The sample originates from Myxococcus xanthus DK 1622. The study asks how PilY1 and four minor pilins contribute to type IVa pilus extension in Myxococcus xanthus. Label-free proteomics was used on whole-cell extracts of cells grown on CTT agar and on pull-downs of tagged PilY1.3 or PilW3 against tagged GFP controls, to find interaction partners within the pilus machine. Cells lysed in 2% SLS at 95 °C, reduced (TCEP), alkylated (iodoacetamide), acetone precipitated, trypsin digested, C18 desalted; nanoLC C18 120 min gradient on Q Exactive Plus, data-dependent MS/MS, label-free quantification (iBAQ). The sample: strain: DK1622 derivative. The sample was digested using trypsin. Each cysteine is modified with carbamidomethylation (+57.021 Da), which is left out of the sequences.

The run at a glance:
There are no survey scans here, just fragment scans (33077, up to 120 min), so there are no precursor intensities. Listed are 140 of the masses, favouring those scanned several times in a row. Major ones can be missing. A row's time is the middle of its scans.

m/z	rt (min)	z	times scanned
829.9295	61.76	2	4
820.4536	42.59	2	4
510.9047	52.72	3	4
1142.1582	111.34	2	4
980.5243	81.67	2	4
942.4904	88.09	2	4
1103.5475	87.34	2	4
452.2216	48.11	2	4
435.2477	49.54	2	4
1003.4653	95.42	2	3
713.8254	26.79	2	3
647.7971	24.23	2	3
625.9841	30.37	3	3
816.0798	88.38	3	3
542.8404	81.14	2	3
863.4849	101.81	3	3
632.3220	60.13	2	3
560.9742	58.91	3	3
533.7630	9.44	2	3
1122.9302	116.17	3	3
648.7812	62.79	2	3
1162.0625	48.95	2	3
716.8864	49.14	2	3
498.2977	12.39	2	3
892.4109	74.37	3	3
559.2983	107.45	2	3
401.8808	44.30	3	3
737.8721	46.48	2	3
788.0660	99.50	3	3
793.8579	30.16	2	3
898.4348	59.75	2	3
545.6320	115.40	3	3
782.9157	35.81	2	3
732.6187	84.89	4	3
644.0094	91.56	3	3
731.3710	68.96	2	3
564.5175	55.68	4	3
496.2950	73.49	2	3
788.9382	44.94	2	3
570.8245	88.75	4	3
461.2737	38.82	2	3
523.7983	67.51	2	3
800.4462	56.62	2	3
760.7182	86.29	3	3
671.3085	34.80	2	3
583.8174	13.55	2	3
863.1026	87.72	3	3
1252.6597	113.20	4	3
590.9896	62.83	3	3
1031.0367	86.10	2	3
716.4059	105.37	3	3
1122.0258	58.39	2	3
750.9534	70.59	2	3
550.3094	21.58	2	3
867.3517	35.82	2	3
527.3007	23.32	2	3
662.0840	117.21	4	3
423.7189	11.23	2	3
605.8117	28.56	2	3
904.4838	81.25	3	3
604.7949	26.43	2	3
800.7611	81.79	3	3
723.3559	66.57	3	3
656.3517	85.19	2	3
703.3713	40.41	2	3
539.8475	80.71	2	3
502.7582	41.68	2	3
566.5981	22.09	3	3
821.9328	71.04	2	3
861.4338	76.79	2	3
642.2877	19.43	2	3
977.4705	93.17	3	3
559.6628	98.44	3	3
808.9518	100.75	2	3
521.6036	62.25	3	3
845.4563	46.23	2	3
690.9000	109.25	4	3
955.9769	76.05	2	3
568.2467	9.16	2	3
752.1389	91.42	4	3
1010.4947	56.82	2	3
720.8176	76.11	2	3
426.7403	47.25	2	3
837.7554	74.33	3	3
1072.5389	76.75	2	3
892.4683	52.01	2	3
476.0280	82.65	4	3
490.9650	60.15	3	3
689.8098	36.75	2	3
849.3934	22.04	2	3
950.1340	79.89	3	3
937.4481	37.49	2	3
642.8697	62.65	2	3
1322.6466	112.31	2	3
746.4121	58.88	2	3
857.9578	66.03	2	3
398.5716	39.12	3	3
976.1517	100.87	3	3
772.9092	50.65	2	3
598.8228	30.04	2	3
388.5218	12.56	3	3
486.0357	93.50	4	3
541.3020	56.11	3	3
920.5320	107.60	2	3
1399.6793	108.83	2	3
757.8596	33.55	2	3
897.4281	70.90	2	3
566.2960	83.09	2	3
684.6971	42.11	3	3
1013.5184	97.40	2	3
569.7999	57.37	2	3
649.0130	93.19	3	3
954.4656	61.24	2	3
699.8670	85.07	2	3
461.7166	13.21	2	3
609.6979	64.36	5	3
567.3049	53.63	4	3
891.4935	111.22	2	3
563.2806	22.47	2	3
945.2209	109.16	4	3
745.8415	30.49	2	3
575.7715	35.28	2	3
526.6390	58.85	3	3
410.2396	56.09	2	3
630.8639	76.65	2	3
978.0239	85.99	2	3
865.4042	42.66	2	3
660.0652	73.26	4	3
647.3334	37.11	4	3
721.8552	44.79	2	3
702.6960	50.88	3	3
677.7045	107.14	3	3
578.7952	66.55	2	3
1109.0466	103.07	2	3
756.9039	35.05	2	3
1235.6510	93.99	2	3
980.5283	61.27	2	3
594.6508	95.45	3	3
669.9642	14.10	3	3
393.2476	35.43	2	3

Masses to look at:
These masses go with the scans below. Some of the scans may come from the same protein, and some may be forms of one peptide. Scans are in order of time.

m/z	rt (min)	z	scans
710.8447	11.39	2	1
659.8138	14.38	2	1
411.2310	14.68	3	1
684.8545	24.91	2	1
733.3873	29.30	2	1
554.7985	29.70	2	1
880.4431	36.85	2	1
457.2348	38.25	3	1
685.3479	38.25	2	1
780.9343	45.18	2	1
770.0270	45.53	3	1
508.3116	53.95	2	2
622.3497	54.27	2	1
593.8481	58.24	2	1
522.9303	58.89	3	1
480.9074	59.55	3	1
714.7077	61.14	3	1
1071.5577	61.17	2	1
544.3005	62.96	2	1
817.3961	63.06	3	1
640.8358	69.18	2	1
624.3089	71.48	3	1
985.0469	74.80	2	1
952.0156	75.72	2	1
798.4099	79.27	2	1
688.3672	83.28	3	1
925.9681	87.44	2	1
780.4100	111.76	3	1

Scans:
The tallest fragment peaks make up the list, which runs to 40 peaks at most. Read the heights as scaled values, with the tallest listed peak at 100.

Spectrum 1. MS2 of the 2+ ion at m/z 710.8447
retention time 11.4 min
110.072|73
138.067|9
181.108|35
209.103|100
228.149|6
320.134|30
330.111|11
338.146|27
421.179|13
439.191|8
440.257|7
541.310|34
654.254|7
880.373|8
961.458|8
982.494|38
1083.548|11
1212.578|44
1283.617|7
Peptide matches:
#1 HAETPTQDTPAPR, probability 99%
Source protein: General secretory system II protein E, N-terminal domain protein (MXAN_2924, Q1D888)
Marked peaks: 110.072 immonium H, 181.108 a2, 209.103 b2, 320.134 b3-H2O, 338.146 b3, 421.179 b4-H2O, 439.191 b4, 440.257 y4, 541.310 y5, 880.373 b8, 982.494 y9, 1083.548 y10, 1212.578 y11, 1283.617 y12

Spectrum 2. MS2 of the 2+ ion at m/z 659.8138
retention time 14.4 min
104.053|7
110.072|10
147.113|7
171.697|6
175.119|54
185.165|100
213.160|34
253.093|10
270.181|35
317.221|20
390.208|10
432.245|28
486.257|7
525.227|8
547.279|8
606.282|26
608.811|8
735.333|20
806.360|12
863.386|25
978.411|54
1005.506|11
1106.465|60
Peptide matches:
#1 LVGADGAESEGSAR, probability 99%
Source protein: Cytochrome c domain-containing protein (MXAN_1332, Q1DCN4)
Marked peaks: 175.119 y1, 185.165 a2, 213.160 b2, 270.181 b3, 390.208 y4, 525.227 y11^2, 606.282 y6, 735.333 y7, 806.360 y8, 863.386 y9, 978.411 y10, 1106.465 y12

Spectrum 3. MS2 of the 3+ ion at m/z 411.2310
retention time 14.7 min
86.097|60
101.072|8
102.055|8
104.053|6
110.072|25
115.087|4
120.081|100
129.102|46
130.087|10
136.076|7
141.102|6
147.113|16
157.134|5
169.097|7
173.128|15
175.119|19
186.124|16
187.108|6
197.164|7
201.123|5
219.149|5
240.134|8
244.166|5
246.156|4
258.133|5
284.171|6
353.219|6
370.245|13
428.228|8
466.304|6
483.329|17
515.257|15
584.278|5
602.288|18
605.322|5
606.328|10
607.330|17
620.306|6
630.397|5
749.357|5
Peptide matches:
#1 KQILFSSGSHK, probability 99%
Source protein: OmpA domain protein (MXAN_5194, Q1D1X6)
Marked peaks: 86.097 immonium L/I, 101.072 immonium Q, 110.072 immonium H, 120.081 b2-H2O^2, 129.102 y1-H2O, 130.087 y1-NH3, 147.113 y1, 240.134 b2-NH3, 258.133 y5^2, 284.171 y2, 353.219 b3-NH3, 370.245 b3, 428.228 y4, 466.304 b4-NH3, 483.329 b4, 515.257 y5, 584.278 y6-H2O, 602.288 y6, 630.397 b5, 749.357 y7

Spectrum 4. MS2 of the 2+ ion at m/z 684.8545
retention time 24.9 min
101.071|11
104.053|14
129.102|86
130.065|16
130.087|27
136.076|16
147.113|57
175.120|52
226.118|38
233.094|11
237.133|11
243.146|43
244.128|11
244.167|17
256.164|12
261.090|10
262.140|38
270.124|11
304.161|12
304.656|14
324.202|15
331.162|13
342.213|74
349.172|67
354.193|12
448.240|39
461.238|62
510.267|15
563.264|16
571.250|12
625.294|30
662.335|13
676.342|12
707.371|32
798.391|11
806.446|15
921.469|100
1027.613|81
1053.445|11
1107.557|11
Peptide matches:
#1 RQWHVVDVSDK, probability 99%
Source protein: Large ribosomal subunit protein uL13 (rplM, Q1DAU5)
Marked peaks: 101.071 immonium Q, 129.102 y1-H2O, 130.087 y1-NH3, 147.113 y1, 237.133 internal HV, 244.128 y2-H2O, 262.140 y2, 331.162 y3-H2O, 349.172 y3, 354.193 b5^2, 448.240 y4, 461.238 b7^2, 563.264 y5, 662.335 y6, 676.342 precursor-NH3^2, 707.371 b5, 806.446 b6, 921.469 b7

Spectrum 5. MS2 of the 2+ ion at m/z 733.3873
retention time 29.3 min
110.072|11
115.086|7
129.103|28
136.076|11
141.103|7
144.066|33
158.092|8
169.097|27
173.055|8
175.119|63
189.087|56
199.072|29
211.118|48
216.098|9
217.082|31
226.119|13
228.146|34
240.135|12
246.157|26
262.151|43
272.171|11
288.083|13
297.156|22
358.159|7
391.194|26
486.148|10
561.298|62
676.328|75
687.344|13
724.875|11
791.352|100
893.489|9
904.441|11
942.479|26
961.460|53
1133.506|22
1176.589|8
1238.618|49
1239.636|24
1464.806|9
Peptide matches:
#1 ARPQAPAPTGWASR, probability 90%
Source protein: Uncharacterized protein (MXAN_3234, Q1D7E0)
Marked peaks: 158.092 y1-NH3, 175.119 y1, 211.118 b2-NH3, 228.146 b2, 240.135 internal APA, 262.151 y2, 297.156 internal PQA, 724.875 precursor-NH3^2, 942.479 y9, 1238.618 y12
Likely interfering peptide: DTDGDGLDDGLESR, 2+, precursor 732.81. Ions: 217.082 b2, 391.194 y3, 561.298 y5, 676.328 y6, 791.352 y7, 904.441 y8, 961.460 y9, 1133.506 y11

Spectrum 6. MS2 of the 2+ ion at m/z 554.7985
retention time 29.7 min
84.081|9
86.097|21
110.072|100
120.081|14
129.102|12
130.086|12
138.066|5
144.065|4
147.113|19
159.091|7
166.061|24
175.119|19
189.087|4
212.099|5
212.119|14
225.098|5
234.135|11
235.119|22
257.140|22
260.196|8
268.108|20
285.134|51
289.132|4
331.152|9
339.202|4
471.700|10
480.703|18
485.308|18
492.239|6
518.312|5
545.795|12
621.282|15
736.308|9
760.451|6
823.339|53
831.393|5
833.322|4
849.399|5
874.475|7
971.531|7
Peptide matches:
#1 HPNAGFPGALK, probability 99%
Source protein: Large ribosomal subunit protein uL13 (rplM, Q1DAU5)
Marked peaks: 84.081 immonium K-NH3, 86.097 immonium L/I, 110.072 immonium H, 120.081 immonium F, 129.102 y1-H2O, 130.086 y1-NH3, 147.113 y1, 235.119 b2, 260.196 y2, 331.152 b3-H2O, 339.202 internal PGAL, 485.308 y5, 545.795 precursor-H2O^2, 831.393 b9-H2O, 849.399 b9, 874.475 y9, 971.531 y10
Likely interfering peptide: FHSDEWMR, 2+, precursor 554.24. Ions: 175.119 y1, 285.134 b2, 492.239 y3, 621.282 y4, 736.308 y5, 823.339 y6

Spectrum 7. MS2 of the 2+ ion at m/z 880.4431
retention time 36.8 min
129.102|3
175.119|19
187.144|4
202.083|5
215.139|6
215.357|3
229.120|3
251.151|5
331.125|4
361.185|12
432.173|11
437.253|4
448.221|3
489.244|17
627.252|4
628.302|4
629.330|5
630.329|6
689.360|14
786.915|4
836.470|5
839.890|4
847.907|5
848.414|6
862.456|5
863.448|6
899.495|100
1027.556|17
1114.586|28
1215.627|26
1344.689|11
Peptide matches:
#1 LTSNETSQPLSIQGER, probability 99%
Source protein: Cytochrome c domain-containing protein (MXAN_1332, Q1DCN4)
Marked peaks: 175.119 y1, 187.144 a2, 202.083 internal SN, 215.139 b2, 331.125 internal SNE, 361.185 y3, 432.173 internal TSNE, 489.244 y4, 628.302 b6-H2O, 689.360 y6, 899.495 y8, 1027.556 y9, 1114.586 y10, 1215.627 y11, 1344.689 y12

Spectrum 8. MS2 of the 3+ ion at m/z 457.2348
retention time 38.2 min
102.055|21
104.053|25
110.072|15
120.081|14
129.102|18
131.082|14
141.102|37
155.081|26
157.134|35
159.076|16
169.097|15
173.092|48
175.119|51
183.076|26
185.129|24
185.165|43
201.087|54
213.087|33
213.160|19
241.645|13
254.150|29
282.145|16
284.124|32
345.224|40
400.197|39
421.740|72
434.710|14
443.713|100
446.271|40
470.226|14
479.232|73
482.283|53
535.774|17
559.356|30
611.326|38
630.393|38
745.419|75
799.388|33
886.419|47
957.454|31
Peptide matches:
#1 EAVLASGMEHGLR, probability 99%
Source protein: Activator of Hsp90 ATPase homologue 1/2-like C-terminal domain-containing protein (MXAN_6276, Q1CYX0)
Marked peaks: 102.055 a1, 104.053 immonium M, 110.072 immonium H, 131.082 internal AS-CO, 157.134 internal LA-CO, 159.076 internal AS, 173.092 a2, 175.119 y1, 183.076 b2-H2O, 185.129 internal LA, 185.165 internal VL-CO, 201.087 b2, 213.160 internal VL, 241.645 y4^2, 282.145 b3-H2O, 345.224 y3, 400.197 y7^2, 434.710 y8-H2O^2, 443.713 y8^2, 470.226 y9-H2O^2, 479.232 y9^2, 482.283 y4, 535.774 y10^2, 611.326 y5, 799.388 y7, 886.419 y8, 957.454 y9

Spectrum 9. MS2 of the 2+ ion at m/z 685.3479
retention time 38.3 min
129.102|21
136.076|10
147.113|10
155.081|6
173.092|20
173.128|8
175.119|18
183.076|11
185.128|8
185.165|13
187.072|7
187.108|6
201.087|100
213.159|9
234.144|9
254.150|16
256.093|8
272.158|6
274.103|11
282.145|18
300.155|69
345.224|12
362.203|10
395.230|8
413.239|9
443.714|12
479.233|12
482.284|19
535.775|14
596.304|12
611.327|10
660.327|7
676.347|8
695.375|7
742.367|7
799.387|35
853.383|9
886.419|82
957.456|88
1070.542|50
Same neutral mass as scan 8, in a different charge state and at about the same time. The peaks in common include scan 8's y4, y5, y7, y8, y8^2, y9, y9^2 and y10^2.
Peptide matches:
#1 EAVLASGMEHGLR, probability 99%
Source protein: Activator of Hsp90 ATPase homologue 1/2-like C-terminal domain-containing protein (MXAN_6276, Q1CYX0)
Marked peaks: 173.092 a2, 175.119 y1, 183.076 b2-H2O, 185.128 internal LA, 185.165 internal VL-CO, 201.087 b2, 213.159 internal VL, 272.158 a3, 282.145 b3-H2O, 300.155 b3, 345.224 y3, 395.230 b4-H2O, 413.239 b4, 443.714 y8^2, 479.233 y9^2, 482.284 y4, 535.775 y10^2, 611.327 y5, 676.347 precursor-H2O^2, 742.367 y6, 799.387 y7, 886.419 y8, 957.456 y9, 1070.542 y10

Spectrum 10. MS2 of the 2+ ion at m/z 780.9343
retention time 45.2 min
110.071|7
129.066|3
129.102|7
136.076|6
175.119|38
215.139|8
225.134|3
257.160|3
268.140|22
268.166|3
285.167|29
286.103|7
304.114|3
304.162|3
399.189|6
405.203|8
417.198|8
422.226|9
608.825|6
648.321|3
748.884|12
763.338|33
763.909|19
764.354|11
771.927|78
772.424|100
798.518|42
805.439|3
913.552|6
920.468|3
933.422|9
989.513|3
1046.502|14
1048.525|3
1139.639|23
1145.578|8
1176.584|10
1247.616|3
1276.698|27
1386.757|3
Peptide matches:
#1 QRHPEDIIINAVR, probability 99%
Source protein: Large ribosomal subunit protein uL13 (rplM, Q1DAU5)
Marked peaks: 110.071 immonium H, 175.119 y1, 257.160 y2-NH3, 268.140 b2-NH3, 285.167 b2, 405.203 b3-NH3, 422.226 b3, 608.825 b10^2, 648.321 b5, 771.927 precursor-H2O^2, 772.424 precursor-NH3^2, 798.518 y7, 913.552 y8, 989.513 b8, 1139.639 y10, 1276.698 y11, 1386.757 b12

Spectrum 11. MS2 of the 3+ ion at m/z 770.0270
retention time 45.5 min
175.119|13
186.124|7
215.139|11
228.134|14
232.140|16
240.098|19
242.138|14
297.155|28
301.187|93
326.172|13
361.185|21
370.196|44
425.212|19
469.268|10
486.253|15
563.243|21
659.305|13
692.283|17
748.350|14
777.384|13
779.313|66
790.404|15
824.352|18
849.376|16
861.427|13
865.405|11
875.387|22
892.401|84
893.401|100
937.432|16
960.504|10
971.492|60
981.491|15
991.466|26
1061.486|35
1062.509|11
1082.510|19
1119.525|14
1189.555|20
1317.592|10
Peptide matches:
#1 ELDRDTYPAQQVISESDEGR, probability 99%
Source protein: Thiol:disulfide interchange protein DsbD (dbsD, Q1D2G8)
Marked peaks: 175.119 y1, 215.139 a2, 228.134 internal QV, 232.140 y2, 297.155 internal PAQ, 361.185 y3, 425.212 internal PAQQ, 563.243 y5, 659.305 b11^2, 692.283 y6, 779.313 y7, 865.405 a7, 875.387 b7-H2O, 892.401 y8, 893.401 b7, 991.466 y9, 1061.486 b9, 1119.525 y10, 1189.555 b10, 1317.592 b11

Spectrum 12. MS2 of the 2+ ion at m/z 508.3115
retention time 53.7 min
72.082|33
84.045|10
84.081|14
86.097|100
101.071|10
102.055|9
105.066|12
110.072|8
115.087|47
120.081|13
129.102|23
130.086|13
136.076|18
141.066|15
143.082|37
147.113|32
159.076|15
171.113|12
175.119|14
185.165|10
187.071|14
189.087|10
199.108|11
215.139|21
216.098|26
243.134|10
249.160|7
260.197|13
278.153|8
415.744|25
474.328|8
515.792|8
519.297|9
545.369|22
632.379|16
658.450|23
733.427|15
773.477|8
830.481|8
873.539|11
Peptide matches:
#1 AASQIATLLK, probability 99%
Source protein: Large ribosomal subunit protein uL13 (rplM, Q1DAU5)
Marked peaks: 84.045 immonium Q-NH3, 84.081 immonium K-NH3, 86.097 immonium L/I, 101.071 immonium Q, 115.087 a2, 129.102 y1-H2O, 130.086 y1-NH3, 141.066 internal AS-H2O, 143.082 b2, 147.113 y1, 159.076 internal AS, 215.139 internal TL, 216.098 internal SQ, 260.197 y2, 474.328 y4, 545.369 y5, 658.450 y6, 873.539 y8
Likely interfering peptide: ADPTLGALMK, 2+, precursor 508.78. Ions: 187.071 b2, 278.153 y2, 519.297 y5, 632.379 y6, 733.427 y7, 830.481 y8

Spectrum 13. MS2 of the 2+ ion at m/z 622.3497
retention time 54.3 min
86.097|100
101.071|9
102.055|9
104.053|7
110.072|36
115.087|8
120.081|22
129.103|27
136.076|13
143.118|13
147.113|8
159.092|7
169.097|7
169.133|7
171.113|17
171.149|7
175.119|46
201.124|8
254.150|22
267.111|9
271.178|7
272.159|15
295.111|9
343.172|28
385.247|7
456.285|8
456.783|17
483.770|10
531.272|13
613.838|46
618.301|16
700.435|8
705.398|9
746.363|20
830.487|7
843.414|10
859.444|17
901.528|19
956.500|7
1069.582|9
Peptide matches:
#1 RADAVMAQLLR, probability 50%
#2 RADAVMAQLIR, probability 50%
The sequence fits with Ile and with Leu.
Source protein: OmpA domain protein (MXAN_5194, Q1D1X6)
Marked peaks under the best match: 86.097 immonium L/I, 101.071 immonium Q, 104.053 immonium M, 143.118 internal AV-CO, 171.113 internal AV, 175.119 y1, 271.178 y2-NH3, 343.172 b3, 613.838 precursor-NH3^2, 830.487 y7, 843.414 b8, 901.528 y8, 956.500 b9, 1069.582 b10

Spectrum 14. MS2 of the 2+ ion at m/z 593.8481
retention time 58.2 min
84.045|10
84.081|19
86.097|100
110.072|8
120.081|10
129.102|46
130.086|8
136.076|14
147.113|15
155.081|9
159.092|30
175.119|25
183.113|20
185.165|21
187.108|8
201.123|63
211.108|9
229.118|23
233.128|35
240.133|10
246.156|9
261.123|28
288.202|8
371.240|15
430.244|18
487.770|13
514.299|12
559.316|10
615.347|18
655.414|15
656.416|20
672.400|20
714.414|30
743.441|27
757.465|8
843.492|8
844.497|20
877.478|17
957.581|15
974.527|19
Peptide matches:
#1 IVPYVTPELR, probability 99%
Source protein: General secretory system II protein E, N-terminal domain protein (MXAN_2924, Q1D888)
Marked peaks: 84.045 immonium E-H2O, 86.097 immonium L/I, 136.076 immonium Y, 175.119 y1, 185.165 a2, 288.202 y2, 487.770 y8^2, 514.299 y4, 615.347 y5, 714.414 y6, 877.478 y7, 974.527 y8

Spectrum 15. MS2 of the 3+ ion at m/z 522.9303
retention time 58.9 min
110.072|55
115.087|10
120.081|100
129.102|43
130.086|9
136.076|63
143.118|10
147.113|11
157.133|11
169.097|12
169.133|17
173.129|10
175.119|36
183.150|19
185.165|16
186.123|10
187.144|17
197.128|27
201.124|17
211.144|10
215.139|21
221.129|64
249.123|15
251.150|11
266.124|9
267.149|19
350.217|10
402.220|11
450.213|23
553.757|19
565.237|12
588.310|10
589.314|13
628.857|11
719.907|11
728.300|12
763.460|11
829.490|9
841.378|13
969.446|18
Peptide matches:
#1 TFVLHQLYDSGMR, probability 50%
#2 TFVIHQLYDSGMR, probability 50%
The sequence fits with Ile and with Leu.
Source protein: Pilus biogenesis protein, TadE family (MXAN_4660, Q1D3E7)
Marked peaks under the best match: 110.072 immonium H, 120.081 immonium F, 136.076 immonium Y, 175.119 y1, 221.129 a2, 249.123 b2, 251.150 internal LH, 266.124 internal HQ, 350.217 internal VLH, 450.213 y4, 553.757 y9^2, 565.237 y5, 728.300 y6, 841.378 y7, 969.446 y8

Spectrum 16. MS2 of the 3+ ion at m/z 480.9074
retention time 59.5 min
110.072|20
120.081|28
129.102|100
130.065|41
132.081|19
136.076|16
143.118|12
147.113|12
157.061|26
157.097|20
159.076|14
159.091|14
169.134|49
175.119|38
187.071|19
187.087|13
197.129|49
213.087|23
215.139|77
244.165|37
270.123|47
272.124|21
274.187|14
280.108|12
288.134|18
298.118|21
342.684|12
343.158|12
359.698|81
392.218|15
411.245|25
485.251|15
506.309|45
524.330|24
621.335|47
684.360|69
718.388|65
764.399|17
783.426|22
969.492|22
Peptide matches:
#1 EWGVDAVCLHVR, probability 99%
Source protein: Acetyltransferase, GNAT family (MXAN_0112, Q1DG28)
Marked peaks: 110.072 immonium H, 159.091 immonium W, 175.119 y1, 272.124 internal GVD, 274.187 y2, 288.134 a2, 298.118 b2-H2O, 342.684 y5^2, 343.158 internal GVDA, 392.218 y6^2, 411.245 y3, 485.251 y8^2, 524.330 y4, 684.360 y5, 783.426 y6, 969.492 y8

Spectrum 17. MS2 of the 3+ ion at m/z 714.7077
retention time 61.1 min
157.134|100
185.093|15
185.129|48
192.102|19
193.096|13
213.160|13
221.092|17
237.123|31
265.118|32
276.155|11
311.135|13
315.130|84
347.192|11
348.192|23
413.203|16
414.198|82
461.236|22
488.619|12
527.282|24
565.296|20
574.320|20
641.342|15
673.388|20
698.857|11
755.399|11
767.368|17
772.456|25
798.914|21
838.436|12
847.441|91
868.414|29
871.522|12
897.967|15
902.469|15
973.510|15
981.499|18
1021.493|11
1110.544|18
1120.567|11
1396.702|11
Peptide matches:
#1 AIYTPSIDTGDHVVVINAEK, probability 99%
Source protein: Large ribosomal subunit protein uL13 (rplM, Q1DAU5)
Marked peaks: 157.134 a2, 185.093 internal PS, 185.129 b2, 213.160 internal VI, 237.123 internal YT-CO, 265.118 internal YT, 276.155 y2, 315.130 internal NAE, 347.192 y3, 348.192 b3, 413.203 internal PSID, 461.236 y4, 574.320 y5, 641.342 y12^2, 673.388 y6, 698.857 y13^2, 755.399 y14^2, 772.456 y7, 798.914 y15^2, 838.436 y16-H2O^2, 847.441 y16^2, 871.522 y8, 897.967 y17^2, 1396.702 y13
Likely interfering peptide: GYVELTYDLSNR, 2+, precursor 715.35. Ions: 221.092 b2, 767.368 y6, 868.414 y7, 981.499 y8, 1110.544 y9

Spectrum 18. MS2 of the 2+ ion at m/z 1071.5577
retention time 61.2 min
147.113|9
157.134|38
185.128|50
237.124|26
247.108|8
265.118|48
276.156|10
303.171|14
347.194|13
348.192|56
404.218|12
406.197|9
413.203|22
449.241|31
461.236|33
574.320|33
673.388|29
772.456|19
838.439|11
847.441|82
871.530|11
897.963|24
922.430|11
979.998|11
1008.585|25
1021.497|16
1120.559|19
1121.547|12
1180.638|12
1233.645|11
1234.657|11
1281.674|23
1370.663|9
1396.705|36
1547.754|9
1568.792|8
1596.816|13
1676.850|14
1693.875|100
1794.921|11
Same neutral mass as scan 17, in a different charge state and at about the same time. The peaks in common include scan 17's y4, y5, y6, y7, y8, y13, y16^2 and y17^2.
Peptide matches:
#1 AIYTPSIDTGDHVVVINAEK, probability 99%
Source protein: Large ribosomal subunit protein uL13 (rplM, Q1DAU5)
Marked peaks: 147.113 y1, 157.134 a2, 185.128 b2, 237.124 internal YT-CO, 247.108 internal YT-H2O, 265.118 internal YT, 276.156 y2, 347.194 y3, 348.192 b3, 413.203 internal PSID, 449.241 b4, 461.236 y4, 574.320 y5, 673.388 y6, 772.456 y7, 838.439 y16-H2O^2, 847.441 y16^2, 871.530 y8, 897.963 y17^2, 1008.585 y9, 1180.638 y11, 1281.674 y12, 1370.663 b13, 1396.705 y13, 1568.792 b15, 1596.816 y15, 1676.850 y16-NH3, 1693.875 y16, 1794.921 y17

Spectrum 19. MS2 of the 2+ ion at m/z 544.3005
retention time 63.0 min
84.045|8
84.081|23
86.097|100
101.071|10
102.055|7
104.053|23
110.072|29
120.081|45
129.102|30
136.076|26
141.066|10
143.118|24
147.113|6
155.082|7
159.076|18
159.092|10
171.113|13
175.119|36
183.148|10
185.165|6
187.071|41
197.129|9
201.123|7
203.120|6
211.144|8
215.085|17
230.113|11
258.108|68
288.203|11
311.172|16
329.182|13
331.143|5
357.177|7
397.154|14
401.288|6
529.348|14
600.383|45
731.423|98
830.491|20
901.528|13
Peptide matches:
#1 ADAVMAQLLR, probability 50%
#2 ADAVMAQLIR, probability 50%
The sequence fits with Ile and with Leu.
Source protein: OmpA domain protein (MXAN_5194, Q1D1X6)
Marked peaks under the best match: 84.045 immonium Q-NH3, 86.097 immonium L/I, 101.071 immonium Q, 104.053 immonium M, 143.118 internal AV-CO, 159.076 a2, 171.113 internal AV, 175.119 y1, 187.071 b2, 230.113 a3, 258.108 b3, 288.203 y2, 329.182 a4, 331.143 internal MAQ, 357.177 b4, 401.288 y3, 529.348 y4, 600.383 y5, 731.423 y6, 830.491 y7, 901.528 y8

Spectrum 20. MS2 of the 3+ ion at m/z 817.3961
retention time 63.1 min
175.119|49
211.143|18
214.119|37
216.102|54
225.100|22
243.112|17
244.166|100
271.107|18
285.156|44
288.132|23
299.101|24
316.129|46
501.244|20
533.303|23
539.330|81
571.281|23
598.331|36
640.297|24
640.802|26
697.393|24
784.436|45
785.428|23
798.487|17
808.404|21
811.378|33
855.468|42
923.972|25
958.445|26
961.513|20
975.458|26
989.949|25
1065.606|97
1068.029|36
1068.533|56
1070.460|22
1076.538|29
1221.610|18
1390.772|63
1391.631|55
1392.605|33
Peptide matches:
#1 WESAMSGSSHPLDPLASSAPPVAR, probability 90%
Source protein: General secretory system II protein E, N-terminal domain protein (MXAN_2924, Q1D888)
Marked peaks: 175.119 y1, 288.132 a2, 316.129 b2, 533.303 y11^2, 539.330 y5, 697.393 y7, 784.436 y8, 855.468 y9, 1065.606 y11, 1068.029 y22^2, 1068.533 y22^2 isotope, 1390.772 y14

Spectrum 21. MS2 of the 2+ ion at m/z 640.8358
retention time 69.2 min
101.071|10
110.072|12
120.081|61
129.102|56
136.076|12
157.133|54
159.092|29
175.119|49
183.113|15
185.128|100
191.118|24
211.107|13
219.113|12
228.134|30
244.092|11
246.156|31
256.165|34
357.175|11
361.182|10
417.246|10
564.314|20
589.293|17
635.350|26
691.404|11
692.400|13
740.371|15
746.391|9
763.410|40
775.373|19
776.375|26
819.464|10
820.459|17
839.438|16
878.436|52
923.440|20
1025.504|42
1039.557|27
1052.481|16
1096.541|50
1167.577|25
Peptide matches:
#1 IAAFDQAFLER, probability 99%
Source protein: Uncharacterized protein (MXAN_4602, Q1D3K3)
Marked peaks: 101.071 immonium Q, 120.081 immonium F, 157.133 a2, 175.119 y1, 185.128 b2, 191.118 internal AF-CO, 219.113 internal AF, 244.092 internal DQ, 256.165 b3, 417.246 y3, 564.314 y4, 635.350 y5, 763.410 y6, 878.436 y7, 1025.504 y8, 1096.541 y9, 1167.577 y10

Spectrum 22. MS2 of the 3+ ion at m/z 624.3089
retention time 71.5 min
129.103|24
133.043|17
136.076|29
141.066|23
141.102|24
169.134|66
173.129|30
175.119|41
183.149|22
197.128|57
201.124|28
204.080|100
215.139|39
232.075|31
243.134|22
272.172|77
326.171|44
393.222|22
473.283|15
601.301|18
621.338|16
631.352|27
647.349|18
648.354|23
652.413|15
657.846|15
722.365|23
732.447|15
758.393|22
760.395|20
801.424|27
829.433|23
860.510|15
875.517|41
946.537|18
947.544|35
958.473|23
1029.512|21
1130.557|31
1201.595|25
Peptide matches:
#1 CAPVELATAEAHLDFAR, probability 99%
Source protein: OmpA domain protein (MXAN_5194, Q1D1X6)
Marked peaks: 133.043 a1, 175.119 y1, 204.080 a2, 232.075 b2, 326.171 internal PVE, 393.222 y3, 601.301 y11^2, 621.338 y5, 657.846 y12^2, 722.365 y13^2, 758.393 y6, 829.433 y7, 958.473 y8, 1029.512 y9, 1130.557 y10, 1201.595 y11

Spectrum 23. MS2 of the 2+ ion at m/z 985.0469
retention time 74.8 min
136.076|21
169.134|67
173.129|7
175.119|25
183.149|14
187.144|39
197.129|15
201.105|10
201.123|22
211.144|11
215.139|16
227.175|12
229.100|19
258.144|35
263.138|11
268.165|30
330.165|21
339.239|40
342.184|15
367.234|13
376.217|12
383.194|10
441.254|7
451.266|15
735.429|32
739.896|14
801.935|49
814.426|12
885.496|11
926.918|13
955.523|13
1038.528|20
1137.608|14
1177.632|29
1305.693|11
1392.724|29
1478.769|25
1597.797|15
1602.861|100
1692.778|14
Peptide matches:
#1 LGPVPLSQGNTQVQVYLR, probability 90%
Source protein: Uncharacterized protein (MXAN_0711, Q1DEE4)
Marked peaks: 136.076 immonium Y, 175.119 y1, 268.165 b3, 339.239 a4, 367.234 b4, 451.266 y3, 801.935 y14^2, 1177.632 y10, 1305.693 y11, 1392.724 y12, 1602.861 y14
Likely interfering peptide: VYPMPMLVTSDPAVHVGR, 2+, precursor 985.00. Ions: 263.138 b2, 735.429 y7, 1038.528 y10, 1137.608 y11, 1478.769 y14

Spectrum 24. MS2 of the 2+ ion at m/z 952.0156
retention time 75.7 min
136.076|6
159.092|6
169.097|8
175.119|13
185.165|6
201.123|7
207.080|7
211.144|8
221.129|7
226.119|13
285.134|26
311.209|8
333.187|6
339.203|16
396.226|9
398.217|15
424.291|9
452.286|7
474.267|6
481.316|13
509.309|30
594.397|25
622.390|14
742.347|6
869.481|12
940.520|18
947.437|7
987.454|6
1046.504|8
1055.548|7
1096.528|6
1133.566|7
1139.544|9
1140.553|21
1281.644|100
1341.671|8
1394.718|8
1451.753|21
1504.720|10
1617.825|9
Peptide matches:
#1 LPAGLGLPEDAPQAVVEAR, probability 99%
Source protein: Cytochrome c domain-containing protein (MXAN_1332, Q1DCN4)
Marked peaks: 169.097 internal PA, 175.119 y1, 211.144 b2, 226.119 internal PQ, 311.209 a4, 339.203 b4, 396.226 internal PQAV, 424.291 a5, 452.286 b5, 474.267 y4, 481.316 a6, 509.309 b6, 594.397 a7, 622.390 b7, 869.481 y8, 940.520 y9, 1055.548 y10, 1281.644 y12, 1394.718 y13, 1451.753 y14

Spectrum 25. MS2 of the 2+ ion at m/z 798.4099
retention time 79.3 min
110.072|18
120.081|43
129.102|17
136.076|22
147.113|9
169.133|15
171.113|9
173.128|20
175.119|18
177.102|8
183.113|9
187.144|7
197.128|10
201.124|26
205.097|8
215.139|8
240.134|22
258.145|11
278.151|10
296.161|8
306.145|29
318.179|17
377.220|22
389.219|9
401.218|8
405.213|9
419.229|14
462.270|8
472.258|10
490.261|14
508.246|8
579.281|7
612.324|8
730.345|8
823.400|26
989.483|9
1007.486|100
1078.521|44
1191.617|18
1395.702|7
Peptide matches:
#1 VTGFLAPSPFATEMK, probability 99%
Source protein: Thiol:disulfide interchange protein DsbD (dbsD, Q1D2G8)
Marked peaks: 120.081 immonium F, 129.102 y1-H2O, 147.113 y1, 173.128 a2, 177.102 internal GF-CO, 183.113 b2-H2O, 201.124 b2, 205.097 internal GF, 240.134 b3-H2O, 258.145 b3, 278.151 y2, 306.145 internal TGF, 318.179 internal GFL, 377.220 a4, 389.219 internal GFLA, 405.213 b4, 419.229 internal TGFL, 508.246 y4, 579.281 y5, 823.400 y7, 989.483 y9-H2O, 1007.486 y9, 1078.521 y10, 1191.617 y11, 1395.702 y13

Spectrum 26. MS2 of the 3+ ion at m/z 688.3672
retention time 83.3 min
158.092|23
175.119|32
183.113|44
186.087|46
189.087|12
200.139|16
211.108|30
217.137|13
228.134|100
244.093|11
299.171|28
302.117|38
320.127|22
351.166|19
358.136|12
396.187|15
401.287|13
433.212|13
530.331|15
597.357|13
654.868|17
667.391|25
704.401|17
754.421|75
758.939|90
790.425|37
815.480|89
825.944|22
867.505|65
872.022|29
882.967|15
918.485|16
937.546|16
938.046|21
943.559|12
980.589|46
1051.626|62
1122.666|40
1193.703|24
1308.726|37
Peptide matches:
#1 LNANAGDVDAAALLSHELIR, probability 99%
Source protein: Uncharacterized protein (MXAN_3234, Q1D7E0)
Marked peaks: 158.092 y1-NH3, 175.119 y1, 186.087 internal NA, 200.139 a2, 211.108 b2-NH3, 228.134 b2, 244.093 internal AGD, 299.171 b3, 358.136 internal NAGD, 396.187 b4-NH3, 401.287 y3, 530.331 y4, 597.357 y11^2, 654.868 y12^2, 667.391 y5, 704.401 y13^2, 754.421 y6, 790.425 y15^2, 825.944 y16^2, 867.505 y7, 882.967 y17^2, 918.485 y18^2, 980.589 y8, 1051.626 y9, 1122.666 y10, 1193.703 y11, 1308.726 y12

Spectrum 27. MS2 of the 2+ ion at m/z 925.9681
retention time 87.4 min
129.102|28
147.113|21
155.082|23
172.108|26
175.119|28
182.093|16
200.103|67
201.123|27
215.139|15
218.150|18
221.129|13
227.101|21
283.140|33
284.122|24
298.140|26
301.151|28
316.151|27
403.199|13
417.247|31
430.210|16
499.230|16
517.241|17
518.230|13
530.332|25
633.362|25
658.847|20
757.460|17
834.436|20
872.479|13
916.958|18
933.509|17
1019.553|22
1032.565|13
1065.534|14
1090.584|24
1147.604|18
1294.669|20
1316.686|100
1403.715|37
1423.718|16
Peptide matches:
#1 QATFSPEAFDQVLAQAK, probability 99%
Source protein: Thiol:disulfide interchange protein DsbD (dbsD, Q1D2G8)
Marked peaks: 129.102 y1-H2O, 147.113 y1, 172.108 a2, 182.093 b2-H2O, 200.103 b2, 201.123 y2-NH3, 218.150 y2, 227.101 internal PE, 283.140 b3-H2O, 284.122 b3-NH3, 298.140 internal PEA, 301.151 b3, 417.247 y4, 430.210 b4-H2O, 517.241 b5-H2O, 518.230 b5-NH3, 530.332 y5, 658.847 y12^2, 757.460 y7, 872.479 y8, 916.958 precursor-H2O^2, 1019.553 y9, 1090.584 y10, 1316.686 y12, 1403.715 y13

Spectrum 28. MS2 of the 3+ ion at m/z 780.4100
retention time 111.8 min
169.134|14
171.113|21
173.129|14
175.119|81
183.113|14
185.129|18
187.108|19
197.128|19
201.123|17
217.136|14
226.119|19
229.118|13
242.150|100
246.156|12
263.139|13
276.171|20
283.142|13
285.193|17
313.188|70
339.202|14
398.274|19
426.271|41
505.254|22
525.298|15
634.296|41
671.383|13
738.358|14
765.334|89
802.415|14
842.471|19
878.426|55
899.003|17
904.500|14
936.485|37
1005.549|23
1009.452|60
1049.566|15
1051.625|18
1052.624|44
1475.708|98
Peptide matches:
#1 AGLALYFKPGALQMLMEMQAR, probability 99%
Source protein: Uncharacterized protein (MXAN_0711, Q1DEE4)
Marked peaks: 171.113 internal GL, 175.119 y1, 185.129 internal LA, 226.119 internal PGA, 242.150 b3, 246.156 y2, 276.171 internal FK, 285.193 a4, 313.188 b4, 339.202 internal PGAL, 398.274 a5, 426.271 b5, 505.254 y4, 634.296 y5, 738.358 y13^2, 765.334 y6, 802.415 y14^2, 878.426 y7, 1009.452 y8, 1475.708 y13

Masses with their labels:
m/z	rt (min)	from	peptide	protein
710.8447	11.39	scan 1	HAETPTQDTPAPR	General secretory system II protein E, N-terminal domain protein (Q1D888)
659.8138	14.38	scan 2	LVGADGAESEGSAR	Cytochrome c domain-containing protein (Q1DCN4)
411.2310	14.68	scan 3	KQILFSSGSHK	OmpA domain protein (Q1D1X6)
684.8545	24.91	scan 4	RQWHVVDVSDK	rplM
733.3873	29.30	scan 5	ARPQAPAPTGWASR	Uncharacterized protein (Q1D7E0)
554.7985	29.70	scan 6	HPNAGFPGALK	rplM
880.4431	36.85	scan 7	LTSNETSQPLSIQGER	Cytochrome c domain-containing protein (Q1DCN4)
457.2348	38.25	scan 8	EAVLASGMEHGLR	Activator of Hsp90 ATPase homologue 1/2-like C-terminal domain-containing protein (Q1CYX0)
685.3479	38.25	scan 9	EAVLASGMEHGLR	Activator of Hsp90 ATPase homologue 1/2-like C-terminal domain-containing protein (Q1CYX0)
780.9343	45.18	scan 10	QRHPEDIIINAVR	rplM
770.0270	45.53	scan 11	ELDRDTYPAQQVISESDEGR	dbsD
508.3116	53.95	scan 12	AASQIATLLK	rplM
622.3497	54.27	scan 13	RADAVMAQLLR (I or L uncertain)	OmpA domain protein (Q1D1X6)
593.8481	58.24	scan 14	IVPYVTPELR	General secretory system II protein E, N-terminal domain protein (Q1D888)
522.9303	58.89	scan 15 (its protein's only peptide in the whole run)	TFVLHQLYDSGMR (I or L uncertain)	Pilus biogenesis protein, TadE family (Q1D3E7) (rests on one peptide)
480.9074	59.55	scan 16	EWGVDAVCLHVR	Acetyltransferase, GNAT family (Q1DG28)
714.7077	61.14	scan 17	AIYTPSIDTGDHVVVINAEK	rplM
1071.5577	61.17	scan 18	AIYTPSIDTGDHVVVINAEK	rplM
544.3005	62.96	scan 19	ADAVMAQLLR (I or L uncertain)	OmpA domain protein (Q1D1X6)
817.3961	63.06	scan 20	WESAMSGSSHPLDPLASSAPPVAR	General secretory system II protein E, N-terminal domain protein (Q1D888)
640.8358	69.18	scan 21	IAAFDQAFLER	Uncharacterized protein (Q1D3K3)
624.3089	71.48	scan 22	CAPVELATAEAHLDFAR	OmpA domain protein (Q1D1X6)
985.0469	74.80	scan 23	LGPVPLSQGNTQVQVYLR	Uncharacterized protein (Q1DEE4)
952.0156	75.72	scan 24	LPAGLGLPEDAPQAVVEAR	Cytochrome c domain-containing protein (Q1DCN4)
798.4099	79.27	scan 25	VTGFLAPSPFATEMK	dbsD
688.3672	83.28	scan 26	LNANAGDVDAAALLSHELIR	Uncharacterized protein (Q1D7E0)
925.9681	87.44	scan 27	QATFSPEAFDQVLAQAK	dbsD
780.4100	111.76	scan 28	AGLALYFKPGALQMLMEMQAR	Uncharacterized protein (Q1DEE4)

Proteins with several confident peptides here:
- Scans 1, 14 and 20: 3 peptides of General secretory system II protein E, N-terminal domain protein (MXAN_2924, Q1D888). These scans cover residues 122-131, 222-245 and 1804-1816 of its 2136 residues.
- Scans 2, 7 and 24: 3 peptides of Cytochrome c domain-containing protein (MXAN_1332, Q1DCN4). These scans cover residues 106-121 and 152-184 of its 820 residues.
- Scans 3, 13, 19 and 22: 4 peptides of OmpA domain protein (MXAN_5194, Q1D1X6). These scans cover residues 53-69, 368-378 and 426-436 of its 476 residues.
- Scans 4, 6, 10, 12, 17 and 18: 5 peptides of Large ribosomal subunit protein uL13 (rplM, Q1DAU5). These scans cover residues 18-28, 33-42, 47-66, 82-92 and 101-113 of its 151 residues.
- Scans 5 and 26: 2 peptides of Uncharacterized protein (MXAN_3234, Q1D7E0). These scans cover residues 107-120 and 192-211 of its 322 residues.
- Scans 11, 25 and 27: 3 peptides of Thiol:disulfide interchange protein DsbD (dbsD, Q1D2G8). These scans cover residues 382-398, 418-437 and 482-496 of its 506 residues.
- Scans 23 and 28: 2 peptides of Uncharacterized protein (MXAN_0711, Q1DEE4). These scans cover residues 7-24 and 155-175 of its 274 residues.